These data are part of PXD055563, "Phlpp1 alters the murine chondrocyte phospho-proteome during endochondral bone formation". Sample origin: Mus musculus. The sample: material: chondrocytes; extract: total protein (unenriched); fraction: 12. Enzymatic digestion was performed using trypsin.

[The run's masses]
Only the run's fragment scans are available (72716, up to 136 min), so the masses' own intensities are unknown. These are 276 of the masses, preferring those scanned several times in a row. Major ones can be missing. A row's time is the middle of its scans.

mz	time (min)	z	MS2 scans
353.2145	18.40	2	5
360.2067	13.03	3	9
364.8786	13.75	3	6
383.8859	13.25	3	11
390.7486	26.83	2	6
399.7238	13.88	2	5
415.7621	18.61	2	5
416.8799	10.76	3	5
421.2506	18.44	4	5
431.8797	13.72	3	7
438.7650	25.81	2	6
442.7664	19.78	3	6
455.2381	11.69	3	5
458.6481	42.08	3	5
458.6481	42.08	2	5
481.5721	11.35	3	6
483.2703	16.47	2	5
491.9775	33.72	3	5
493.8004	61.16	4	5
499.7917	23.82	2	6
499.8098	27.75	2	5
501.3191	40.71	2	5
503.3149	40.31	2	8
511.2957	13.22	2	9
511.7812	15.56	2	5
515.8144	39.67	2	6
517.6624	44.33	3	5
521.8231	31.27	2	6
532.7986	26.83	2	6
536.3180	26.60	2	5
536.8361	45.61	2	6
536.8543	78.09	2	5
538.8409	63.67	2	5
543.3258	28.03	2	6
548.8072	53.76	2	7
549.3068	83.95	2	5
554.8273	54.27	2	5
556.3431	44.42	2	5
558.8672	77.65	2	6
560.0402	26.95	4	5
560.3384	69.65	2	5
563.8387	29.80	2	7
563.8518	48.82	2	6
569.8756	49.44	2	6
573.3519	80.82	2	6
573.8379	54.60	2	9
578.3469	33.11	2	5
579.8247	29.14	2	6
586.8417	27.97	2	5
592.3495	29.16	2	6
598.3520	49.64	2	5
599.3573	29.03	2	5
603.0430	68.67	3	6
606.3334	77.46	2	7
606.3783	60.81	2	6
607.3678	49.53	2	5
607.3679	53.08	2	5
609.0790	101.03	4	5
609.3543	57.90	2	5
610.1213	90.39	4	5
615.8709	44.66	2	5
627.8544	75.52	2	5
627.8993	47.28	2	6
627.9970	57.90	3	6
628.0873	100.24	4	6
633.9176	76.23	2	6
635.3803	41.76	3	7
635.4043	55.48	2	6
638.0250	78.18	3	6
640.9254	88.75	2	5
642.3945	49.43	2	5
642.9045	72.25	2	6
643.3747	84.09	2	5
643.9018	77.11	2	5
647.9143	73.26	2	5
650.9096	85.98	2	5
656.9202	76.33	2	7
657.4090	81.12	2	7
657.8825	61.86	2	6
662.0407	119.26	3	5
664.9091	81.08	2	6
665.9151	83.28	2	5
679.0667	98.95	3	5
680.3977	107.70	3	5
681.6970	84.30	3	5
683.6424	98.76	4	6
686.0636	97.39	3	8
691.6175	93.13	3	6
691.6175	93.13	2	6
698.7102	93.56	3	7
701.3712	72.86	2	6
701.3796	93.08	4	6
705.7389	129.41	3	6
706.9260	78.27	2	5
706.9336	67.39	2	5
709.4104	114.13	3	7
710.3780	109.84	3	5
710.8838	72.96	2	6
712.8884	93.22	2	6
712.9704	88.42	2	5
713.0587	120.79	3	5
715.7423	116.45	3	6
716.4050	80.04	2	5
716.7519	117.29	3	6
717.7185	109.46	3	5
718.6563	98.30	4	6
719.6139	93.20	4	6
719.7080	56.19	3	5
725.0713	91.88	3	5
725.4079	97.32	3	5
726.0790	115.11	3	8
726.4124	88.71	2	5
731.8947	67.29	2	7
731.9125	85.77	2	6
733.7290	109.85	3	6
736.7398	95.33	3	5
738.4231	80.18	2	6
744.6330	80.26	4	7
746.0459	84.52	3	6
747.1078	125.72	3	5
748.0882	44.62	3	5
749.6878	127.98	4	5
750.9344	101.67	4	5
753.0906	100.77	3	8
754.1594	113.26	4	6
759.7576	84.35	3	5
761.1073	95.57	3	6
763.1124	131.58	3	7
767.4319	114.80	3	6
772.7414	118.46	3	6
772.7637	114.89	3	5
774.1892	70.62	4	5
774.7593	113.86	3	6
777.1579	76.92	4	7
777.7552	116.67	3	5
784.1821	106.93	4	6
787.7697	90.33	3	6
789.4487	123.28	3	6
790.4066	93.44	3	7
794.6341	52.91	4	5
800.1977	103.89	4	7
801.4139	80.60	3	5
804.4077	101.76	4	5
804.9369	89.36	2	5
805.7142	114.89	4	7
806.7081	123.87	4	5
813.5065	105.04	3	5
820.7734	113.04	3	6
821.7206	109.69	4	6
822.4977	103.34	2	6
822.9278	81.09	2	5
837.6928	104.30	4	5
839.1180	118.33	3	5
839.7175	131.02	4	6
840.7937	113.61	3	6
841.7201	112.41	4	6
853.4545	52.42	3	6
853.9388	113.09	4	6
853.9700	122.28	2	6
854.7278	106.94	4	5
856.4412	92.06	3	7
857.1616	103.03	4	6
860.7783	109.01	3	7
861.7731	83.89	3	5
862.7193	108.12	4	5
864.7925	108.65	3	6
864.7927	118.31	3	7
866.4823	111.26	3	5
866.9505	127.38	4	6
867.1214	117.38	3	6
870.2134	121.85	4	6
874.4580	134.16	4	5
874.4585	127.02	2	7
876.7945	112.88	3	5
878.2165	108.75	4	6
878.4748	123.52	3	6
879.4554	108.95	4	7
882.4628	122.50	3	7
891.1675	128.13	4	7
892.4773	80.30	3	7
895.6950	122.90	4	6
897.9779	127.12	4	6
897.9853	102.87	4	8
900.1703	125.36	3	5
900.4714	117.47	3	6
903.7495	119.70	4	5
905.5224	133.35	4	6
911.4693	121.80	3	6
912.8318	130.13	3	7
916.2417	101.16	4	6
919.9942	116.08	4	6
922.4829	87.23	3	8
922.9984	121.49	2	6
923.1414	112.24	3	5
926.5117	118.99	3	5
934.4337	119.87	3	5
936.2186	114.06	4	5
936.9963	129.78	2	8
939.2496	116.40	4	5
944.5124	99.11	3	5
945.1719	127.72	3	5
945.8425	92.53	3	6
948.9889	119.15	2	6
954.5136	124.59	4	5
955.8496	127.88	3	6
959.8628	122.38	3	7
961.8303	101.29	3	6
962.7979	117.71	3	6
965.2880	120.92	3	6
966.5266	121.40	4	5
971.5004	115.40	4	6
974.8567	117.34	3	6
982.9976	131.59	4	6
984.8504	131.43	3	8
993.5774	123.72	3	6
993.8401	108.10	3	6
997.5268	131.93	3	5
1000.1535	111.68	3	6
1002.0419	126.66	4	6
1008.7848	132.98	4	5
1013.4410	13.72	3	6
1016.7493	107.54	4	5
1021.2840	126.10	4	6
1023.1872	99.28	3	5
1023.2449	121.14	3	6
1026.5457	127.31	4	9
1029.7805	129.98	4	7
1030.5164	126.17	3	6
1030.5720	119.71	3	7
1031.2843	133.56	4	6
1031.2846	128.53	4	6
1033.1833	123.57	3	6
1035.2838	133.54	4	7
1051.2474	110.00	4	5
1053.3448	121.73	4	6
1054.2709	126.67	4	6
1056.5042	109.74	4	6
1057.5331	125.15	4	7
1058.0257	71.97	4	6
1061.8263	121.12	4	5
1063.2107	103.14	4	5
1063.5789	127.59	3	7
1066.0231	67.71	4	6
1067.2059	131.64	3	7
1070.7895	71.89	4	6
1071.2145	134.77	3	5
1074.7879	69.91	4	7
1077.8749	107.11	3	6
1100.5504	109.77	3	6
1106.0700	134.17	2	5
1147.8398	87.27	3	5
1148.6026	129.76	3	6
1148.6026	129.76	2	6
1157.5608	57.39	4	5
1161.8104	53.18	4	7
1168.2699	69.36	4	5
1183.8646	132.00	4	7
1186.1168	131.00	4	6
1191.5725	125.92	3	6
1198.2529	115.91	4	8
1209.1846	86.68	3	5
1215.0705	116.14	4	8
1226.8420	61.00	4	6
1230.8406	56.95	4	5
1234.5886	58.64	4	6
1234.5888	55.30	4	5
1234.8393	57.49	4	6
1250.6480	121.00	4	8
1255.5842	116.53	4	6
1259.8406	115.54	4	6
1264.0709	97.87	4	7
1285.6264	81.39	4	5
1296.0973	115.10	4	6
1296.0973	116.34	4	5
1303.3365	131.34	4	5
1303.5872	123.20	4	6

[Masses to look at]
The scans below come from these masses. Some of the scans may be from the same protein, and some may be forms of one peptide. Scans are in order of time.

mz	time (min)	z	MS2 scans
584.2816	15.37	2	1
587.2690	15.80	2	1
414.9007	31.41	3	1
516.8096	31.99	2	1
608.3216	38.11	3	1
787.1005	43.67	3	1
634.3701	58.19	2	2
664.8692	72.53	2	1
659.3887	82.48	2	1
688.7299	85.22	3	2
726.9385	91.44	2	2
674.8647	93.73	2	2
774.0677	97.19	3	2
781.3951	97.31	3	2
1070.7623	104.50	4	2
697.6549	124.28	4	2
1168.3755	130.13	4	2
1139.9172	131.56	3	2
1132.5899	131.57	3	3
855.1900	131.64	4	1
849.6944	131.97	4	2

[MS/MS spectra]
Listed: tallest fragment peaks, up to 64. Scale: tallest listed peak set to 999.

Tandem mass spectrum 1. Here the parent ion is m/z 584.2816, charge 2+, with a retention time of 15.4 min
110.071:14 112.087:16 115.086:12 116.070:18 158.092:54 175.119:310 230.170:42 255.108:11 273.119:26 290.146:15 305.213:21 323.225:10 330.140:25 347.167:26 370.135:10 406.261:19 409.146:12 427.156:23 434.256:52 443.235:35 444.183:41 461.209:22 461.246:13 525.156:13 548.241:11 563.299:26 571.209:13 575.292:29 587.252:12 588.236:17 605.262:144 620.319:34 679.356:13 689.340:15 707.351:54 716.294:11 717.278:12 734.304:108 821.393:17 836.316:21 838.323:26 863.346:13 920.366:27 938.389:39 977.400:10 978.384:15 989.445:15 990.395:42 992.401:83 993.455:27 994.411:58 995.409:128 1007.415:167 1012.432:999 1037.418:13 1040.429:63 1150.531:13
Candidates, best first:
#1 [TMTpro]-EEGSNGDR [0.99]
What each peak is: Imm-R-NH3 = 112.09 | y1-NH3 = 158.09 | y1 = 175.12 | y2-NH3 = 273.12 | y2 = 290.15 | cleaved tag = 305.21 | y3-NH3 = 330.14 | y3 = 347.17 | a1 = 406.26 | b1 = 434.26 | y4-NH3 = 444.18 | y4 = 461.21 | y5 = 548.24 | b2 = 563.30 | y6-H2O = 587.25 | y6-NH3 = 588.24 | y6 = 605.26 | b3 = 620.32 | a4 = 679.36 | b4-H2O = 689.34 | b4 = 707.35 | y7-H2O = 716.29 | y7-NH3 = 717.28 | y7 = 734.30 | b5 = 821.39

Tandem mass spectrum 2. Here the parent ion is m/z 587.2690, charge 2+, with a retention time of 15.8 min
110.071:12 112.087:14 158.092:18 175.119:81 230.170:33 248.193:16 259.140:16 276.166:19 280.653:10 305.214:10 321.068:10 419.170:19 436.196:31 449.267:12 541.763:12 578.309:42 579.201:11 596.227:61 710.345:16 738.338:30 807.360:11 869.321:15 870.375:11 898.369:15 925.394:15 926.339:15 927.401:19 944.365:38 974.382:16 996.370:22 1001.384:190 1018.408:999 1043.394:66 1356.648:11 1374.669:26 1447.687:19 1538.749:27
Candidates, best first:
#1 [TMTpro]-GSEC[Carbamidomethyl]C[Carbamidomethyl]TR [0.99]
What each peak is: Imm-R-NH3 = 112.09 | y1-NH3 = 158.09 | y1 = 175.12 | y2-NH3 = 259.14 | y2 = 276.17 | cleaved tag = 305.21 | y3-NH3 = 419.17 | y3 = 436.20 | b2 = 449.27 | b3 = 578.31 | y4-NH3 = 579.20 | y4 = 596.23 | a4 = 710.35 | b4 = 738.34 | a5 = 870.38 | b5 = 898.37

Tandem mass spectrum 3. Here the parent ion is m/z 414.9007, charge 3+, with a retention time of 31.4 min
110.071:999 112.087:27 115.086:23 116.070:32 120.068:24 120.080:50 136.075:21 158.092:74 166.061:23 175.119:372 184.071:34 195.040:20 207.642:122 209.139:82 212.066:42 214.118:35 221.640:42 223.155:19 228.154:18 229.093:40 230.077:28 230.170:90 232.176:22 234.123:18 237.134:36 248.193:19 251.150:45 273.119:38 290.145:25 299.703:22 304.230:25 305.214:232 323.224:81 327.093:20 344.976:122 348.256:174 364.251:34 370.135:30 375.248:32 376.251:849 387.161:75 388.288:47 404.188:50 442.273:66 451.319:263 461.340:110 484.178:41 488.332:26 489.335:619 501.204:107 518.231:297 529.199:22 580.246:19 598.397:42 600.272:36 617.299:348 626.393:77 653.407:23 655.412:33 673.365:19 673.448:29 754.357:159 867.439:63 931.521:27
Candidates, best first:
#1 [TMTpro]-ALHVNNDR [0.99]
What each peak is: Imm-H = 110.07 | Imm-R-NH3 = 112.09 | y1-NH3 = 158.09 | y1 = 175.12 | internal-HV-CO = 209.14 | internal-VN = 214.12 | internal-LH-CO = 223.16 | internal-NN = 229.09 | internal-ND = 230.08 | internal-HV = 237.13 | internal-LH = 251.15 | y2-NH3 = 273.12 | y2 = 290.15 | cleaved tag = 305.21 | a1 = 348.26 | b1 = 376.25 | y3-NH3 = 387.16 | y3 = 404.19 | a2 = 461.34 | b2 = 489.34 | y4-NH3 = 501.20 | y4 = 518.23 | a3 = 598.40 | y5-NH3 = 600.27 | y5 = 617.30 | b3 = 626.39 | y6 = 754.36 | y7 = 867.44

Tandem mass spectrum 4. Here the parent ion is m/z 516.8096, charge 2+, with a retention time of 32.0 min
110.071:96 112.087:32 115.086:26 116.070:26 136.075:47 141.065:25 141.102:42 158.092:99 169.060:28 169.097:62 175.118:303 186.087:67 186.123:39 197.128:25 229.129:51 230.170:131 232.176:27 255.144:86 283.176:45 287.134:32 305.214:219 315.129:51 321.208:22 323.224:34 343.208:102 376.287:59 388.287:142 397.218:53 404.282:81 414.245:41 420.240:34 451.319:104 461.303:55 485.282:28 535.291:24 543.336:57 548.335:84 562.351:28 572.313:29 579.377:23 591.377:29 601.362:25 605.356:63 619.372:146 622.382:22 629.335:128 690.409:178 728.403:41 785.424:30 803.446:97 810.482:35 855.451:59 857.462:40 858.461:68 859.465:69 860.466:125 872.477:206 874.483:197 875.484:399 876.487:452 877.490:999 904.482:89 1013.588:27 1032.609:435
Candidates, best first:
#1 [TMTpro]-VGSAAPAR [0.99]
What each peak is: Imm-R-NH3 = 112.09 | y1-NH3 = 158.09 | y1 = 175.12 | y2-NH3 = 229.13 | internal-GSAA = 287.13 | cleaved tag = 305.21 | y3 = 343.21 | a1 = 376.29 | y4-NH3 = 397.22 | b1 = 404.28 | y4 = 414.25 | b2 = 461.30 | y5 = 485.28 | b3 = 548.34 | y6 = 572.31 | a4 = 591.38 | b4-H2O = 601.36 | b4 = 619.37 | y7 = 629.34 | b5 = 690.41 | precursor = 1032.61

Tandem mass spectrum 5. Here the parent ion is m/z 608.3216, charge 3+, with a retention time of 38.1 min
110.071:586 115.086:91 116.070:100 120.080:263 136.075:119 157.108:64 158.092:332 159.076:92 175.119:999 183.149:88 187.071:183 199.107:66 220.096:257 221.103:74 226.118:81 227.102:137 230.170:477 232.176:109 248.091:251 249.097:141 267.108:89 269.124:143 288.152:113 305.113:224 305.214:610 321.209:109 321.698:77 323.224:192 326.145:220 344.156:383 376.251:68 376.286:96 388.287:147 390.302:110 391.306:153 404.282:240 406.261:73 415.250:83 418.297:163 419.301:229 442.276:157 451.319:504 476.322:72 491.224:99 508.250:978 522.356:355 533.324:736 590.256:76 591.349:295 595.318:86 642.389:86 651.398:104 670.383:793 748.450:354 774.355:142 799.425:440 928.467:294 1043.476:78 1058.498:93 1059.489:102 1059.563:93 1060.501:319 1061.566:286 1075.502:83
Candidates, best first:
#1 [TMTpro]-VEHEEM[Oxidation]PEAK[TMTpro] [0.99]
What each peak is: Imm-H = 110.07 | cleaved tag = 305.21 | a1 = 376.29 | b1 = 404.28 | y1 = 451.32 | y2 = 522.36 | b2 = 533.32 | a3 = 642.39 | y3 = 651.40 | b3 = 670.38 | y4 = 748.45 | b4 = 799.43 | b5 = 928.47 | b6 = 1075.50

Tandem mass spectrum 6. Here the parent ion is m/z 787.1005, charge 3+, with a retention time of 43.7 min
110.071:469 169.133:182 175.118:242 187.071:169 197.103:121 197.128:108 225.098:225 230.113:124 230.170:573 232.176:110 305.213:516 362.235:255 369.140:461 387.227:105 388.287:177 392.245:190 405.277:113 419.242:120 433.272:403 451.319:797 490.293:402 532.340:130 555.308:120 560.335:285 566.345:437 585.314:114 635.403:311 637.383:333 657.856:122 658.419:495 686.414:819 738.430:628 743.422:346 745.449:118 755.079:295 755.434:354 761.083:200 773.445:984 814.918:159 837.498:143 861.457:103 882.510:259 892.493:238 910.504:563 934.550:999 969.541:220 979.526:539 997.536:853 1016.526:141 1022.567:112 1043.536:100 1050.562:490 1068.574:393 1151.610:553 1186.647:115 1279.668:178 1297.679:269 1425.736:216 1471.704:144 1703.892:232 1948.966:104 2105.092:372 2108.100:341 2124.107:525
Candidates, best first:
#1 [TMTpro]-QGPVSHSATQQPVTADK[TMTpro] [0.99]
What each peak is: Imm-H = 110.07 | internal-PV-CO = 169.13 | internal-AD = 187.07 | internal-SH-CO = 197.10 | internal-PV = 197.13 | internal-SH = 225.10 | internal-TQ = 230.11 | cleaved tag = 305.21 | a1 = 405.28 | b1 = 433.27 | y1 = 451.32 | b2 = 490.29 | y2 = 566.35 | b9²⁺ = 585.31 | y3 = 637.38 | a4 = 658.42 | b4 = 686.41 | y4 = 738.43 | a5 = 745.45 | b5-H2O = 755.43 | b5 = 773.45 | y5 = 837.50 | a6 = 882.51 | b6-H2O = 892.49 | b6 = 910.50 | y6 = 934.55 | a7 = 969.54 | b7-H2O = 979.53 | b7 = 997.54 | b8-H2O = 1050.56 | b8 = 1068.57 | b9-H2O = 1151.61 | b10-H2O = 1279.67 | b10 = 1297.68 | b11 = 1425.74

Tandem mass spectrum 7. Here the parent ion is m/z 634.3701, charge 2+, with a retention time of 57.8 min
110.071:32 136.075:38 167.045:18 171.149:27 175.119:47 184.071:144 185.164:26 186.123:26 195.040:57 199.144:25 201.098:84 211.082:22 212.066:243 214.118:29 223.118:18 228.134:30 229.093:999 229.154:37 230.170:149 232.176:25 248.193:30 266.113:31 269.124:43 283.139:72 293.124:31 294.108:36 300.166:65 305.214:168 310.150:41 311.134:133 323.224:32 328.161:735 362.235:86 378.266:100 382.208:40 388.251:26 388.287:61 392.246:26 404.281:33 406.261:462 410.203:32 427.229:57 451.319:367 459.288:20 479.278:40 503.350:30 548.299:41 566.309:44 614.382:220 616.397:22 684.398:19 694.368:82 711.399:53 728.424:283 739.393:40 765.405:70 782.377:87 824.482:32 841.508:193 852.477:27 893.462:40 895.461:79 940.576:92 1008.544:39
Candidates, best first:
#1 NNVVINYK[TMTpro] [0.99]
What each peak is: Imm-Y = 136.08 | internal-VV-CO = 171.15 | internal-NV-CO = 186.12 | internal-VV = 199.14 | a2 = 201.10 | b2-H2O = 211.08 | b2-NH3 = 212.07 | internal-NV = 214.12 | internal-IN = 228.13 | b2 = 229.09 | a3 = 300.17 | cleaved tag = 305.21 | b3-H2O = 310.15 | b3-NH3 = 311.13 | b3 = 328.16 | b4-NH3 = 410.20 | b4 = 427.23 | y1 = 451.32 | y2 = 614.38 | y3-NH3 = 711.40 | y3 = 728.42 | y4-NH3 = 824.48 | y4 = 841.51 | y5 = 940.58

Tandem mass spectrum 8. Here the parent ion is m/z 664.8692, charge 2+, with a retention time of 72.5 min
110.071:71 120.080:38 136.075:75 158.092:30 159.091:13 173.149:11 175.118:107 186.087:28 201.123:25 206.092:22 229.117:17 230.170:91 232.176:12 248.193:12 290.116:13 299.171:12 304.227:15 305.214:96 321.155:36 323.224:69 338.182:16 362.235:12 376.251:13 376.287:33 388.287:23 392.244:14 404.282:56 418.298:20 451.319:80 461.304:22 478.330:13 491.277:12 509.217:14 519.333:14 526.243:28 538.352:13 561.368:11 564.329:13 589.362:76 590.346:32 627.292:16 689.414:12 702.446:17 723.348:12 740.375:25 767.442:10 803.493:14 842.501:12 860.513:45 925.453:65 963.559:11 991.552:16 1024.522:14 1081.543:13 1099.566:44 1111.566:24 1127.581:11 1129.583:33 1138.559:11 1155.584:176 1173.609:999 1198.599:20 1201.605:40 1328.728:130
Candidates, best first:
#1 [TMTpro]-VGQLTGMYR [0.99]
What each peak is: Imm-Y = 136.08 | y1-NH3 = 158.09 | y1 = 175.12 | internal-TGM = 290.12 | internal-GQL = 299.17 | cleaved tag = 305.21 | y2-NH3 = 321.16 | y2 = 338.18 | a1 = 376.29 | b1 = 404.28 | b2 = 461.30 | y4-NH3 = 509.22 | y4 = 526.24 | a3 = 561.37 | b3 = 589.36 | y5 = 627.29 | b4 = 702.45 | y6-NH3 = 723.35 | y6 = 740.38 | b5 = 803.49 | b6-H2O = 842.50 | b6 = 860.51 | y8 = 925.45 | a7 = 963.56 | b7 = 991.55 | precursor = 1328.73

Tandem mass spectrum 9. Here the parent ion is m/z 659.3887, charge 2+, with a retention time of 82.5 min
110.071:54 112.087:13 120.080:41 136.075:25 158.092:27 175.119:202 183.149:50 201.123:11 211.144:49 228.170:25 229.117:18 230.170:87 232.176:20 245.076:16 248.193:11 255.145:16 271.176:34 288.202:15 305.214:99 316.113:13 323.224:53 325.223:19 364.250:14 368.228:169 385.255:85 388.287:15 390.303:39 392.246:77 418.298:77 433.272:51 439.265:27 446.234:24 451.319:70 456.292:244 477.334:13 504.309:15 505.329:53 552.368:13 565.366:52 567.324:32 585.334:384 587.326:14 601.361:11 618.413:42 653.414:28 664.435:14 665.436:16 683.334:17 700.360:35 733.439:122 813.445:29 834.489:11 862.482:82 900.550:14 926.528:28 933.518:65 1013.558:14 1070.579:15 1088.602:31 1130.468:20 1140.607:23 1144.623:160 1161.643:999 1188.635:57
Candidates, best first:
#1 [TMTpro]-SILDEAPLR [0.99]
What each peak is: Imm-R-NH3 = 112.09 | y1-NH3 = 158.09 | y1 = 175.12 | internal-PL-CO = 183.15 | internal-LD-CO = 201.12 | internal-PL = 211.14 | internal-LD = 229.12 | internal-DE = 245.08 | y2-NH3 = 271.18 | y2 = 288.20 | cleaved tag = 305.21 | internal-DEA = 316.11 | a1 = 364.25 | y3-NH3 = 368.23 | y3 = 385.26 | b1 = 392.25 | y4-NH3 = 439.27 | y4 = 456.29 | a2 = 477.33 | b2 = 505.33 | y5-H2O = 567.32 | y5 = 585.33 | b3 = 618.41 | y6-NH3 = 683.33 | y6 = 700.36 | b4 = 733.44 | y7 = 813.45 | a5 = 834.49 | b5 = 862.48 | y8 = 926.53 | b6 = 933.52

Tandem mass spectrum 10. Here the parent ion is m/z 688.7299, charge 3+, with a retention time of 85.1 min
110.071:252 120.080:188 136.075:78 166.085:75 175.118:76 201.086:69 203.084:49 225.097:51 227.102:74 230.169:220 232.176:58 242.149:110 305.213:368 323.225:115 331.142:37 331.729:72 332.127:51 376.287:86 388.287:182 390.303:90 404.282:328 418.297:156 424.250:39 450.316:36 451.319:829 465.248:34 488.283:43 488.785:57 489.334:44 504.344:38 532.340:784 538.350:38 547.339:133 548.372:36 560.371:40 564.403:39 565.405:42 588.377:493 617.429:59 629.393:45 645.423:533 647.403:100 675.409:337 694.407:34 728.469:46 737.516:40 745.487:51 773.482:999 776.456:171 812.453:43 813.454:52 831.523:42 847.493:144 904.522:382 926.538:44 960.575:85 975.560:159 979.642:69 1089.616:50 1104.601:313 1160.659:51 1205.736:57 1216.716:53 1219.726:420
Candidates, best first:
#1 [TMTpro]-VQLQMAELATSHK[TMTpro] [0.99]
What each peak is: Imm-H = 110.07 | internal-AE = 201.09 | internal-MA = 203.08 | internal-SH = 225.10 | internal-QL = 242.15 | cleaved tag = 305.21 | internal-QMA = 331.14 | internal-MAE = 332.13 | a1 = 376.29 | b1 = 404.28 | y5²⁺ = 424.25 | y1 = 451.32 | a2 = 504.34 | b2 = 532.34 | y2 = 588.38 | a3 = 617.43 | b3 = 645.42 | y3 = 675.41 | a4 = 745.49 | b4 = 773.48 | y4 = 776.46 | y5 = 847.49 | b5 = 904.52 | y6 = 960.58 | b6 = 975.56 | y7 = 1089.62 | b7 = 1104.60 | y8 = 1160.66

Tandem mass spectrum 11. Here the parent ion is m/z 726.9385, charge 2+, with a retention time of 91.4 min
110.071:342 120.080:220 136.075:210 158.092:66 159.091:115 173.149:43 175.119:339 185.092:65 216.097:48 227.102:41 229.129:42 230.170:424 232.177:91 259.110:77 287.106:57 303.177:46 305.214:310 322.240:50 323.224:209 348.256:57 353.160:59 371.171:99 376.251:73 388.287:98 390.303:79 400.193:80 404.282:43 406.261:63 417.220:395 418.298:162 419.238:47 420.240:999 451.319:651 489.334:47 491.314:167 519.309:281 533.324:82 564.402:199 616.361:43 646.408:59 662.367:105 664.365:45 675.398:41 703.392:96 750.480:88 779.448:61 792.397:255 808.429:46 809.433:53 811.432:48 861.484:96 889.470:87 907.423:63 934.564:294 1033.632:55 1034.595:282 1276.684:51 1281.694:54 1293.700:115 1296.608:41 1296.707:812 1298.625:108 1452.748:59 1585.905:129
Candidates, best first:
#1 [TMTpro]-DVPSWLK[TMTpro] [0.99]
What each peak is: Imm-W = 159.09 | cleaved tag = 305.21 | internal-PSW-H2O = 353.16 | internal-PSW = 371.17 | b1 = 420.24 | y1 = 451.32 | a2 = 491.31 | b2 = 519.31 | y2 = 564.40 | b3 = 616.36 | a4 = 675.40 | b4 = 703.39 | y3 = 750.48 | b5 = 889.47 | y5 = 934.56 | y6 = 1033.63

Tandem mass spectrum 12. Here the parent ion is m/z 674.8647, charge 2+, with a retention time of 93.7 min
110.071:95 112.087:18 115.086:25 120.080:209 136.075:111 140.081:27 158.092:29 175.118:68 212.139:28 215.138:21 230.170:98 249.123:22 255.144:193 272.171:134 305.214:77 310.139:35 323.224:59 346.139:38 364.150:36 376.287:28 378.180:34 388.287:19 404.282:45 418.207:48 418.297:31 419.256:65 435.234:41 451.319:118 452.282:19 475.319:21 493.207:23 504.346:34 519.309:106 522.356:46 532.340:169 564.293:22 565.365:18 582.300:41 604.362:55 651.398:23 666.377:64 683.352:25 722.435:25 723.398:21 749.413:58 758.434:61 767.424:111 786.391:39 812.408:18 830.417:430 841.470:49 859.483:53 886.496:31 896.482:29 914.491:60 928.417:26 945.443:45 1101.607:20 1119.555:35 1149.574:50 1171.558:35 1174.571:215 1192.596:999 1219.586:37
Candidates, best first:
#1 [TMTpro]-VDFTFYPR [0.99]
What each peak is: Imm-R-NH3 = 112.09 | Imm-F = 120.08 | Imm-Y = 136.08 | y1-NH3 = 158.09 | y1 = 175.12 | y2-NH3 = 255.14 | y2 = 272.17 | cleaved tag = 305.21 | internal-DFT-H2O = 346.14 | internal-DFT = 364.15 | a1 = 376.29 | b1 = 404.28 | y3-NH3 = 418.21 | y3 = 435.23 | b2 = 519.31 | y4-H2O = 564.29 | y4 = 582.30 | b3 = 666.38 | y5 = 683.35 | b4-H2O = 749.41 | b4 = 767.42 | y6-H2O = 812.41 | y6 = 830.42 | a5 = 886.50 | b5-H2O = 896.48 | b5 = 914.49 | y7-NH3 = 928.42 | y7 = 945.44

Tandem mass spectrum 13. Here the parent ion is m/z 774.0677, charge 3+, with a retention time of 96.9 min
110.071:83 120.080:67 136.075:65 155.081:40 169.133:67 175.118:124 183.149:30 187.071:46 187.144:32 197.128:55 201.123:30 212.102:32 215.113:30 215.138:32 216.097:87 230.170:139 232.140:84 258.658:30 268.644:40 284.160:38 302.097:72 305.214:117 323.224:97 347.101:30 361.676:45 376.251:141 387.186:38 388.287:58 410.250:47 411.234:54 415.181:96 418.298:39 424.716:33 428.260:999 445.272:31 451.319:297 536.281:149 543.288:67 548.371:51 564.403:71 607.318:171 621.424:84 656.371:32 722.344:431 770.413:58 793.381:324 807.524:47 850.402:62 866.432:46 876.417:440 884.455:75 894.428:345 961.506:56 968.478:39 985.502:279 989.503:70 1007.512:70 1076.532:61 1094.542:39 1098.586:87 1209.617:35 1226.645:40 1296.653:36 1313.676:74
Candidates, best first:
#1 [TMTpro]-AC[Carbamidomethyl]ADATLSQITNNIDPVGR [0.99]
What each peak is: internal-PV-CO = 169.13 | y1 = 175.12 | internal-AD = 187.07 | internal-TL-CO = 187.14 | internal-PV = 197.13 | internal-LS = 201.12 | y2-NH3 = 215.11 | internal-TL = 215.14 | internal-SQ = 216.10 | y2 = 232.14 | cleaved tag = 305.21 | internal-C[Carbamidomethyl]AD = 347.10 | b1 = 376.25 | y4-H2O = 410.25 | y4-NH3 = 411.23 | y4 = 428.26 | b2 = 536.28 | y5 = 543.29 | b3 = 607.32 | y6 = 656.37 | b4 = 722.34 | y7 = 770.41 | b5 = 793.38 | a6 = 866.43 | b6-H2O = 876.42 | y8 = 884.46 | b6 = 894.43 | y9-NH3 = 968.48 | y9 = 985.50 | b7-H2O = 989.50 | b7 = 1007.51 | b8-H2O = 1076.53 | b8 = 1094.54 | y10 = 1098.59 | y11-NH3 = 1209.62 | y11 = 1226.65 | y12-NH3 = 1296.65 | y12 = 1313.68

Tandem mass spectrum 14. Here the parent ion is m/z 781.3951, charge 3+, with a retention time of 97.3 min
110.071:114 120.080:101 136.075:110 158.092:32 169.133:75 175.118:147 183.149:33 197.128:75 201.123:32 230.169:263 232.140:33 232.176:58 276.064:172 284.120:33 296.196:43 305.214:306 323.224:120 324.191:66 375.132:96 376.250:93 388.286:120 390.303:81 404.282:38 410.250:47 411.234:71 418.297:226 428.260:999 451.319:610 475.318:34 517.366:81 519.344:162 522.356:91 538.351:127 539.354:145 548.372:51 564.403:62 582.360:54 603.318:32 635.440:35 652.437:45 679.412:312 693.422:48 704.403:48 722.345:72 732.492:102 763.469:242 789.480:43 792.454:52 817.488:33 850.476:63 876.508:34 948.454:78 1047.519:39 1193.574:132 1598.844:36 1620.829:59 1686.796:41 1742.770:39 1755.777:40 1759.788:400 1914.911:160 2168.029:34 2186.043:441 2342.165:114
Candidates, best first:
#1 [TMTpro]-AC[Carbamidomethyl]ADATLSQITNNIDPVGR with a sodium ion in place of a proton (+21.982 Da) (unlocalised) [0.40]
#2 something unlisted [0.60]
What each peak is: y1-NH3 = 158.09 | y1 = 175.12 | y2 = 232.14 | cleaved tag = 305.21 | b1 = 376.25 | y4-H2O = 410.25 | y4-NH3 = 411.23 | y4 = 428.26 | b4 = 722.35 | y15 = 1620.83 | b15 = 1914.91 | precursor = 2342.17

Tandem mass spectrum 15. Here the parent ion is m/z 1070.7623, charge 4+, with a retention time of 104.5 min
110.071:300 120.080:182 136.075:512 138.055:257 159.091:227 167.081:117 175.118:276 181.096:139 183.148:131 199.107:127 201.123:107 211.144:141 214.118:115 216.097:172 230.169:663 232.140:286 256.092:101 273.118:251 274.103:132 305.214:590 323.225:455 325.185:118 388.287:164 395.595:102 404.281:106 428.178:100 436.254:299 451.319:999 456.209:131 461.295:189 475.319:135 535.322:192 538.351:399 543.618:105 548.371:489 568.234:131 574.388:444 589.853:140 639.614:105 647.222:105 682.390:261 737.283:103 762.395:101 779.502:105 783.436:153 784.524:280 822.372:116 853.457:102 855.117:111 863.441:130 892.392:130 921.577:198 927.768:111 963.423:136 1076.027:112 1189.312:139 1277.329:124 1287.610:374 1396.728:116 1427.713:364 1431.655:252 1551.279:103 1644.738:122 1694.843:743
Candidates, best first:
#1 [TMTpro]-GLVPLHWADDDGNPTEQYPLNPN[Deamidated]GSPGGIAGIC[Carbamidomethyl]SQDGR [0.85]
#2 something unlisted [0.15]
What each peak is: Imm-H = 110.07 | Imm-Y = 136.08 | Imm-W = 159.09 | y1 = 175.12 | y2 = 232.14 | y5-NH3²⁺ = 273.12 | cleaved tag = 305.21 | internal-PLN = 325.19 | internal-PTEQ = 456.21 | b6²⁺ = 461.30 | b2 = 475.32 | b3 = 574.39 | b8²⁺ = 589.85 | b11²⁺ = 762.40 | b5 = 784.52 | y17²⁺ = 822.37 | y8 = 892.39 | b6 = 921.58 | y9 = 963.42 | y13 = 1287.61 | y15 = 1431.66 | b13 = 1694.84

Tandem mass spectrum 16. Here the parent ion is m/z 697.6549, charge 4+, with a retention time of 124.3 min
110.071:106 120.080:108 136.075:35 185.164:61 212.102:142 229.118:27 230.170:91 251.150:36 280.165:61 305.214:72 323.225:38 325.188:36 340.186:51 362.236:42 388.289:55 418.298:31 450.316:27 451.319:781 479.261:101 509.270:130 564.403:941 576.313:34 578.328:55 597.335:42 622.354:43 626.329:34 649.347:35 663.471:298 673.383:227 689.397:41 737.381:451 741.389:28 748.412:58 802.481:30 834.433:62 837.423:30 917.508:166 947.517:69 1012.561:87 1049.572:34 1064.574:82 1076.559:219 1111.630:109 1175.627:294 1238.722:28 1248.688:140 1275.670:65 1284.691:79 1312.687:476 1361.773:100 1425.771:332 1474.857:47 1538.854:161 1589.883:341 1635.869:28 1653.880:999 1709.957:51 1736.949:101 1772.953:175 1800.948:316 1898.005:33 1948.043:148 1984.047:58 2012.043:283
Candidates, best first:
#1 [TMTpro]-GM[Oxidation]LDPLEVHLLDFPNIVIK[TMTpro] [0.99]
What each peak is: Imm-H = 110.07 | Imm-F = 120.08 | internal-PN = 212.10 | internal-LD = 229.12 | internal-HL = 251.15 | cleaved tag = 305.21 | internal-PNI = 325.19 | internal-PLE = 340.19 | b1 = 362.24 | y1 = 451.32 | internal-LEVH = 479.26 | b2 = 509.27 | y2 = 564.40 | internal-PLEVH = 576.31 | b3 = 622.35 | y3 = 663.47 | b4-CH4SO = 673.38 | internal-PLEVHL = 689.40 | b4 = 737.38 | b5 = 834.43 | b6 = 947.52 | b7-CH4SO = 1012.56 | b7 = 1076.56 | b8-CH4SO = 1111.63 | b8 = 1175.63 | b9-CH4SO = 1248.69 | a9 = 1284.69 | b9 = 1312.69 | b10-CH4SO = 1361.77 | b10 = 1425.77 | b11-CH4SO = 1474.86 | b11 = 1538.85 | b12-CH4SO = 1589.88 | b12-H2O = 1635.87 | b12 = 1653.88 | b13-CH4SO = 1736.95 | a13 = 1772.95 | b13 = 1800.95 | b14 = 1898.01 | b15-CH4SO = 1948.04 | a15 = 1984.05 | b15 = 2012.04

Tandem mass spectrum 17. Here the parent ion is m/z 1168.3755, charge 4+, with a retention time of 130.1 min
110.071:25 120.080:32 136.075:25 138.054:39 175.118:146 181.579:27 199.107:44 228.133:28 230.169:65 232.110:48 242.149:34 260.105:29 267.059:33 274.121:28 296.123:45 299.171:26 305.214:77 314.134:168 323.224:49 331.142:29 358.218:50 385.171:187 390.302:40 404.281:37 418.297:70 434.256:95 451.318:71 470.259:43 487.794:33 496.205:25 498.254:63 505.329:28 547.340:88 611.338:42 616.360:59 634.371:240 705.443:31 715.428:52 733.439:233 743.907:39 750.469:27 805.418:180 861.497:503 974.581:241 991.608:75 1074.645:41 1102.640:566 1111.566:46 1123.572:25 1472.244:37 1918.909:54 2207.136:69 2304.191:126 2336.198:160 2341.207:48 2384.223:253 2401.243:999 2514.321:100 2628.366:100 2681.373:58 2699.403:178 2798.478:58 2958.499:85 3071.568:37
Candidates, best first:
#1 [TMTpro]-ELSVQLQPTDALLC[Carbamidomethyl]VANLPPSLTQAQFEELVRPFGSLER [0.90]
What each peak is: Imm-F = 120.08 | y1 = 175.12 | internal-PT = 199.11 | internal-VQ = 228.13 | internal-C[Carbamidomethyl]V-CO = 232.11 | internal-QL = 242.15 | internal-C[Carbamidomethyl]V = 260.11 | internal-LC[Carbamidomethyl] = 274.12 | internal-PTD-H2O = 296.12 | internal-ANL = 299.17 | cleaved tag = 305.21 | internal-PTD = 314.13 | internal-C[Carbamidomethyl]VA = 331.14 | internal-PTDA = 385.17 | b1 = 434.26 | internal-PTDAL = 498.25 | b2 = 547.34 | internal-PTDALL = 611.34 | b3-H2O = 616.36 | b3 = 634.37 | a4 = 705.44 | b4-H2O = 715.43 | b4 = 733.44 | y7 = 805.42 | b5 = 861.50 | b6 = 974.58 | a7 = 1074.65 | b7 = 1102.64 | y19 = 2207.14 | y20 = 2304.19 | y21-NH3 = 2384.22 | y21 = 2401.24 | y22 = 2514.32 | y23 = 2628.37 | y24 = 2699.40 | y25 = 2798.48 | y26 = 2958.50 | y27 = 3071.57

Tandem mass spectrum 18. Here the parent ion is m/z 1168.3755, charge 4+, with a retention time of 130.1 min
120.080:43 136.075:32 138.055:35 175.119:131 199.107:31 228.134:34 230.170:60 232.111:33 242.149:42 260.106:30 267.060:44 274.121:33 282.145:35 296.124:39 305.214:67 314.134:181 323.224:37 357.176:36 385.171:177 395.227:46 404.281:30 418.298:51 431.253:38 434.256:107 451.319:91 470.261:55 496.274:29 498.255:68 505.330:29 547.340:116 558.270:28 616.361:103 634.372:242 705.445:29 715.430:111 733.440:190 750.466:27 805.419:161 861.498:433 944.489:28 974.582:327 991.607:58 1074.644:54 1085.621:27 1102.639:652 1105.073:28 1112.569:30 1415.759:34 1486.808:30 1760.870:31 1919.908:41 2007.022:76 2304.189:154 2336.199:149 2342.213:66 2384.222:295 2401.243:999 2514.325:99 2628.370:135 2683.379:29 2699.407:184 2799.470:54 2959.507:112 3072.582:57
Same precursor as scan 17 and at about the same time. Recurring here: scan 17's b7, y1, y7, y20, y21, y22, y23 and y24.
Candidates, best first:
#1 [TMTpro]-ELSVQLQPTDALLC[Carbamidomethyl]VANLPPSLTQAQFEELVRPFGSLER [0.90]
What each peak is: Imm-F = 120.08 | y1 = 175.12 | internal-PT = 199.11 | internal-VQ = 228.13 | internal-C[Carbamidomethyl]V-CO = 232.11 | internal-QL = 242.15 | internal-C[Carbamidomethyl]V = 260.11 | internal-LC[Carbamidomethyl] = 274.12 | internal-PPS = 282.15 | internal-PTD-H2O = 296.12 | cleaved tag = 305.21 | internal-PTD = 314.13 | internal-PTDA = 385.17 | internal-LPPS = 395.23 | b1 = 434.26 | internal-PPSLT = 496.27 | internal-PTDAL = 498.26 | b2 = 547.34 | b3-H2O = 616.36 | b3 = 634.37 | a4 = 705.45 | b4-H2O = 715.43 | b4 = 733.44 | y7 = 805.42 | b5 = 861.50 | y8-NH3 = 944.49 | b6 = 974.58 | a7 = 1074.64 | b7-NH3 = 1085.62 | b7 = 1102.64 | b10 = 1415.76 | b11 = 1486.81 | y17 = 2007.02 | y20 = 2304.19 | y21-NH3 = 2384.22 | y21 = 2401.24 | y22 = 2514.33 | y23 = 2628.37 | y24 = 2699.41

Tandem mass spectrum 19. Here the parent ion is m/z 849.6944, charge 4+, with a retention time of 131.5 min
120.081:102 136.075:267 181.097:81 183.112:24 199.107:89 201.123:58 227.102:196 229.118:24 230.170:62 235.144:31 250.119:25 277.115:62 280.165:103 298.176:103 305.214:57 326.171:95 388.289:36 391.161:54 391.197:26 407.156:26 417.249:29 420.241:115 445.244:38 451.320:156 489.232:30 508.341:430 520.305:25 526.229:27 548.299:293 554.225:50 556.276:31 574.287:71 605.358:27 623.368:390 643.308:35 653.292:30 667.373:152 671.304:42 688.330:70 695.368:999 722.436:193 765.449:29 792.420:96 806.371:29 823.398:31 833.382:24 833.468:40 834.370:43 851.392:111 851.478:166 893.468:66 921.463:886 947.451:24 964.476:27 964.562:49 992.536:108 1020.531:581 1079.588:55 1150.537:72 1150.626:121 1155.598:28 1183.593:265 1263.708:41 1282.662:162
Candidates, best first:
#1 [TMTpro]-DQFPEVYVPTVFENYIADIEVDGK[TMTpro] [0.99]
What each peak is: Imm-F = 120.08 | Imm-Y = 136.08 | internal-PT-H2O = 181.10 | internal-TV-H2O = 183.11 | internal-PT = 199.11 | internal-TV = 201.12 | internal-PE = 227.10 | internal-EV = 229.12 | internal-VPT-H2O = 280.17 | internal-VPT = 298.18 | cleaved tag = 305.21 | internal-PEV = 326.17 | internal-FEN = 391.16 | internal-NYI = 391.20 | internal-ENY = 407.16 | b1 = 420.24 | internal-PTVF = 445.24 | y1 = 451.32 | internal-PEVY = 489.23 | y2 = 508.34 | a2 = 520.31 | b2 = 548.30 | internal-FENY = 554.23 | internal-PTVFE = 574.29 | y3-H2O = 605.36 | y3 = 623.37 | a3 = 667.37 | internal-PTVFEN = 688.33 | b3 = 695.37 | y4 = 722.44 | b4 = 792.42 | y5-H2O = 833.47 | y5 = 851.48 | a5 = 893.47 | b5 = 921.46 | y6 = 964.56 | a6 = 992.54 | b6 = 1020.53 | y7 = 1079.59 | y8 = 1150.63 | a7 = 1155.60 | b7 = 1183.59 | y9 = 1263.71 | b8 = 1282.66

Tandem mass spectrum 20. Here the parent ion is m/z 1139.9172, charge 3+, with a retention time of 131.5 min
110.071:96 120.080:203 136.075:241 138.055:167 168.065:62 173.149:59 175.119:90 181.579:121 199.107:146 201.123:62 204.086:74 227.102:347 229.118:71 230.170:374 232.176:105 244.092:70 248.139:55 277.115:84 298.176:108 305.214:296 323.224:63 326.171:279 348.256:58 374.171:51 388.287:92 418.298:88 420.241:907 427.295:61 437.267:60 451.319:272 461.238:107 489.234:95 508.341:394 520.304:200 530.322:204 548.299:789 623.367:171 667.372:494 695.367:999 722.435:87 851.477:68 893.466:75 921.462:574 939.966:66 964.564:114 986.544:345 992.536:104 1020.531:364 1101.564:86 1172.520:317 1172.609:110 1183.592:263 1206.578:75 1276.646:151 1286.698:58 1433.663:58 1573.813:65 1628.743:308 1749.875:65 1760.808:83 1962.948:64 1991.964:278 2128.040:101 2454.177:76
Compared with scan 19, the neutral mass is about 21.98 Da heavier. Shared peaks include that scan's b6, b7, y1, y2, y3, y4, y5 and y6. Shifted by that mass: that scan's y7 to 1101.56, y8 to 1172.61.
Candidates, best first:
#1 [TMTpro]-DQFPEVYVPTVFENYIADIEVDGK[TMTpro], carrying a sodium ion in place of a proton (+21.982 Da) at an undetermined site [0.90]
What each peak is: Imm-F = 120.08 | Imm-Y = 136.08 | internal-PT = 199.11 | internal-TV = 201.12 | internal-PE = 227.10 | internal-EV = 229.12 | internal-EN = 244.09 | internal-VPT = 298.18 | cleaved tag = 305.21 | internal-PEV = 326.17 | internal-FPE = 374.17 | b1 = 420.24 | y1 = 451.32 | internal-YVPT = 461.24 | internal-PEVY = 489.23 | y2 = 508.34 | a2 = 520.30 | b2 = 548.30 | y3 = 623.37 | a3 = 667.37 | b3 = 695.37 | y4 = 722.44 | y5 = 851.48 | a5 = 893.47 | b5 = 921.46 | y6 = 964.56 | a6 = 992.54 | b6 = 1020.53 | y7 = 1101.56 | y8 = 1172.61 | b7 = 1183.59 | b18 = 2454.18

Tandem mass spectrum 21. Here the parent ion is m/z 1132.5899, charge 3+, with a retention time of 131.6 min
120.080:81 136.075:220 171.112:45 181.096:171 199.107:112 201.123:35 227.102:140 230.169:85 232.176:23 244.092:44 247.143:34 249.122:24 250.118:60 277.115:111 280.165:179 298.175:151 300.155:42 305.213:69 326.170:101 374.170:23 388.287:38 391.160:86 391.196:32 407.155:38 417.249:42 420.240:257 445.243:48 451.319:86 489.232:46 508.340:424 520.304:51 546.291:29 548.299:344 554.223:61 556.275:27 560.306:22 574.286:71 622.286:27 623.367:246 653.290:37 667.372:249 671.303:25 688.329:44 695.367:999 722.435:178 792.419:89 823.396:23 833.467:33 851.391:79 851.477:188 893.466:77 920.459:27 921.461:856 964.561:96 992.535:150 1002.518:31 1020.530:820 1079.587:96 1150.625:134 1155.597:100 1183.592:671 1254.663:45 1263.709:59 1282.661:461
Same neutral mass as scan 19, at another charge and at about the same time. Recurring here: that scan's y2, y3, y4, y5, y6, y7, y8 and y9.
Candidates, best first:
#1 [TMTpro]-DQFPEVYVPTVFENYIADIEVDGK[TMTpro] [0.99]
What each peak is: Imm-F = 120.08 | Imm-Y = 136.08 | internal-PT-CO = 171.11 | internal-PT-H2O = 181.10 | internal-PT = 199.11 | internal-TV = 201.12 | internal-PE = 227.10 | internal-EN = 244.09 | internal-VF = 247.14 | internal-FE-CO = 249.12 | internal-FE = 277.12 | internal-VPT-H2O = 280.17 | internal-VPT = 298.18 | internal-IAD = 300.16 | cleaved tag = 305.21 | internal-PEV = 326.17 | internal-FPE = 374.17 | internal-FEN = 391.16 | internal-NYI = 391.20 | internal-ENY = 407.16 | b1 = 420.24 | internal-PTVF = 445.24 | y1 = 451.32 | internal-PEVY = 489.23 | y2 = 508.34 | a2 = 520.30 | b2 = 548.30 | internal-FENY = 554.22 | internal-PTVFE = 574.29 | y3 = 623.37 | a3 = 667.37 | internal-PTVFEN = 688.33 | b3 = 695.37 | y4 = 722.44 | b4 = 792.42 | y5-H2O = 833.47 | y5 = 851.48 | a5 = 893.47 | b5 = 921.46 | y6 = 964.56 | a6 = 992.54 | b6-H2O = 1002.52 | b6 = 1020.53 | y7 = 1079.59 | y8 = 1150.63 | a7 = 1155.60 | b7 = 1183.59 | a8 = 1254.66 | y9 = 1263.71 | b8 = 1282.66

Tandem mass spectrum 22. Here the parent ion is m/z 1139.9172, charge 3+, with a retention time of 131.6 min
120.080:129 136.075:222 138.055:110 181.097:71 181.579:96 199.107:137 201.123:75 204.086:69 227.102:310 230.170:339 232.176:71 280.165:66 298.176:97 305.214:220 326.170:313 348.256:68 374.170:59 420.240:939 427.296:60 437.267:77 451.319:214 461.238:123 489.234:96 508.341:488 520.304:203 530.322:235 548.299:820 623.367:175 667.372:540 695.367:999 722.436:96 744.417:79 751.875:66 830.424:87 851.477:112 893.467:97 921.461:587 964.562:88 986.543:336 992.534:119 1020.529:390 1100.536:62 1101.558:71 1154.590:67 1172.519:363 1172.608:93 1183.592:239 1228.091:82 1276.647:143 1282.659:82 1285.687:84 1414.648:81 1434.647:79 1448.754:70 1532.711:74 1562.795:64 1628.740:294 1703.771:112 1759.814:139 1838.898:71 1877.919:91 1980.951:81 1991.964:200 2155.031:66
Same precursor as scan 20 and at about the same time. A modification may sit on another residue here, which would move the fragments between the two sites. The peaks in common include that scan's b5, b6, b7, y1, y2, y3, y4 and y8.
Candidates, best first:
#1 [TMTpro]-DQFPEVYVPTVFENYIADIEVDGK[TMTpro] with a sodium ion in place of a proton (+21.982 Da); the site is not settled [0.90]
What each peak is: Imm-F = 120.08 | Imm-Y = 136.08 | internal-PT-H2O = 181.10 | internal-PT = 199.11 | internal-TV = 201.12 | internal-PE = 227.10 | internal-VPT-H2O = 280.17 | internal-VPT = 298.18 | cleaved tag = 305.21 | internal-PEV = 326.17 | internal-FPE = 374.17 | b1 = 420.24 | y1 = 451.32 | internal-YVPT = 461.24 | internal-PEVY = 489.23 | y2 = 508.34 | a2 = 520.30 | b2 = 548.30 | y3 = 623.37 | a3 = 667.37 | b3 = 695.37 | y4 = 722.44 | a5 = 893.47 | b5 = 921.46 | y6 = 986.54 | a6 = 992.53 | b6 = 1020.53 | y8-H2O = 1154.59 | y8 = 1172.61 | b7 = 1183.59 | b8 = 1282.66 | y9 = 1285.69 | y10 = 1448.75 | y11 = 1562.80 | y13 = 1838.90

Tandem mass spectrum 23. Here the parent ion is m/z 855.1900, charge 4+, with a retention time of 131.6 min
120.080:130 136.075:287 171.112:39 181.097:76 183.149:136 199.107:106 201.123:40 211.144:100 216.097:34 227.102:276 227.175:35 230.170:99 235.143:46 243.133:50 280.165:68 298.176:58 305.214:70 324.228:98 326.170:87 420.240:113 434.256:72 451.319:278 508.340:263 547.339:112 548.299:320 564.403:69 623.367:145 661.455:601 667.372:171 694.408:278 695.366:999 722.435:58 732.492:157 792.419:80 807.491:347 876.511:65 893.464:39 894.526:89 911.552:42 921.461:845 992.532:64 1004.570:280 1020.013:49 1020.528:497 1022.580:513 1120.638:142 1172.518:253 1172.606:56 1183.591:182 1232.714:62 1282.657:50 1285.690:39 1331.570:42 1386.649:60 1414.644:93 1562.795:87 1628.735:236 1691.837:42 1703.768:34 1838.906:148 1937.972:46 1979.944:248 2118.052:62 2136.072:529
Same neutral mass as scan 20, at another charge and at about the same time. The peaks in common include that scan's b5, b6, b7, y1, y2, y3, y4 and y8.
Candidates, best first:
#1 [TMTpro]-DQFPEVYVPTVFENYIADIEVDGK[TMTpro] plus a sodium ion in place of a proton (+21.982 Da), site not determined [0.90]
What each peak is: Imm-F = 120.08 | Imm-Y = 136.08 | internal-PT-CO = 171.11 | internal-PT-H2O = 181.10 | internal-PT = 199.11 | internal-TV = 201.12 | internal-PE = 227.10 | internal-IE = 243.13 | internal-VPT-H2O = 280.17 | internal-VPT = 298.18 | cleaved tag = 305.21 | internal-PEV = 326.17 | b1 = 420.24 | y1 = 451.32 | y2 = 508.34 | b2 = 548.30 | y3 = 623.37 | a3 = 667.37 | b3 = 695.37 | y4 = 722.44 | b4 = 792.42 | a5 = 893.46 | b5 = 921.46 | a6 = 992.53 | y15²⁺ = 1020.01 | b6 = 1020.53 | y8 = 1172.61 | b7 = 1183.59 | b8 = 1282.66 | y9 = 1285.69 | y11 = 1562.80 | y12 = 1691.84 | y13 = 1838.91 | y14 = 1937.97 | y16-H2O = 2118.05 | y16 = 2136.07

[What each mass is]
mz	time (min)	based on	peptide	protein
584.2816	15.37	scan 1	[TMTpro]-EEGSNGDR	Pfas
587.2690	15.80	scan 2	[TMTpro]-GSEC[Carbamidomethyl]C[Carbamidomethyl]TR	Rps8
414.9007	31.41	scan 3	[TMTpro]-ALHVNNDR	Prpf8
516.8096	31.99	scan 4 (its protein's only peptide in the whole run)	[TMTpro]-VGSAAPAR	Fam8a1 (rests on one peptide)
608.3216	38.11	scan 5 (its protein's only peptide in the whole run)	[TMTpro]-VEHEEM[Oxidation]PEAK[TMTpro]	Protein Njmu-R1 (Q9CYI0) (rests on one peptide)
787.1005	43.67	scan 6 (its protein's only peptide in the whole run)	[TMTpro]-QGPVSHSATQQPVTADK[TMTpro]	Wac (rests on one peptide)
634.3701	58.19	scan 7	NNVVINYK[TMTpro]	Prpf8
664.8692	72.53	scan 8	[TMTpro]-VGQLTGMYR	Prpf8
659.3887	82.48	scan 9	[TMTpro]-SILDEAPLR	Rabep2
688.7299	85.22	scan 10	[TMTpro]-VQLQMAELATSHK[TMTpro]	Rabep2
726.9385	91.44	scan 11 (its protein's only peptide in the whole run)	[TMTpro]-DVPSWLK[TMTpro]	Samd4b (rests on one peptide)
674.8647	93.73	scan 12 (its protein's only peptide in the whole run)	[TMTpro]-VDFTFYPR	Nt5dc2 (rests on one peptide)
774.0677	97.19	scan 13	[TMTpro]-AC[Carbamidomethyl]ADATLSQITNNIDPVGR	Gnb1
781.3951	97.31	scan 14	[TMTpro]-AC[Carbamidomethyl]ADATLSQITNNIDPVGR + a sodium ion in place of a proton (+21.982 Da) (site open) (only a guess)	Gnb1, if the peptide is right
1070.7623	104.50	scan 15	[TMTpro]-GLVPLHWADDDGNPTEQYPLNPN[Deamidated]GSPGGIAGIC[Carbamidomethyl]SQDGR	Pfas
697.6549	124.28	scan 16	[TMTpro]-GM[Oxidation]LDPLEVHLLDFPNIVIK[TMTpro]	Prpf8
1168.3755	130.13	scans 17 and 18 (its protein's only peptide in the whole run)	[TMTpro]-ELSVQLQPTDALLC[Carbamidomethyl]VANLPPSLTQAQFEELVRPFGSLER	Raver1 (rests on one peptide)
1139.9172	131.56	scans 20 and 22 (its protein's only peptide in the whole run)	[TMTpro]-DQFPEVYVPTVFENYIADIEVDGK[TMTpro] and a sodium ion in place of a proton (+21.982 Da), position not fixed by the fragments	Rhoc (rests on one peptide)
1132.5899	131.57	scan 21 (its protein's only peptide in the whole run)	[TMTpro]-DQFPEVYVPTVFENYIADIEVDGK[TMTpro]	Rhoc (rests on one peptide)
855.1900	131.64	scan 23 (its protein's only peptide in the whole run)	[TMTpro]-DQFPEVYVPTVFENYIADIEVDGK[TMTpro] with a sodium ion in place of a proton (+21.982 Da) (unlocalised)	Rhoc (rests on one peptide)
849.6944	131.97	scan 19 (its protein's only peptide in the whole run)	[TMTpro]-DQFPEVYVPTVFENYIADIEVDGK[TMTpro]	Rhoc (rests on one peptide)

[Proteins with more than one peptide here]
- Scans 1 and 15: 2 peptides of Phosphoribosylformylglycinamidine synthase (Pfas, Q5SUR0). These scans cover residues 1069-1076 and 1252-1289 of its 1337 residues.
- Scans 3, 7, 8 and 16: 4 peptides of Pre-mRNA-processing-splicing factor 8 (Prpf8, Q99PV0). These scans cover residues 585-593, 1013-1020, 1867-1885 and 1942-1949 of its 2335 residues.
- Scans 9 and 10: 2 peptides of Rab GTPase-binding effector protein 2 (Rabep2, Q91WG2). These scans cover residues 344-356 and 538-546 of its 554 residues.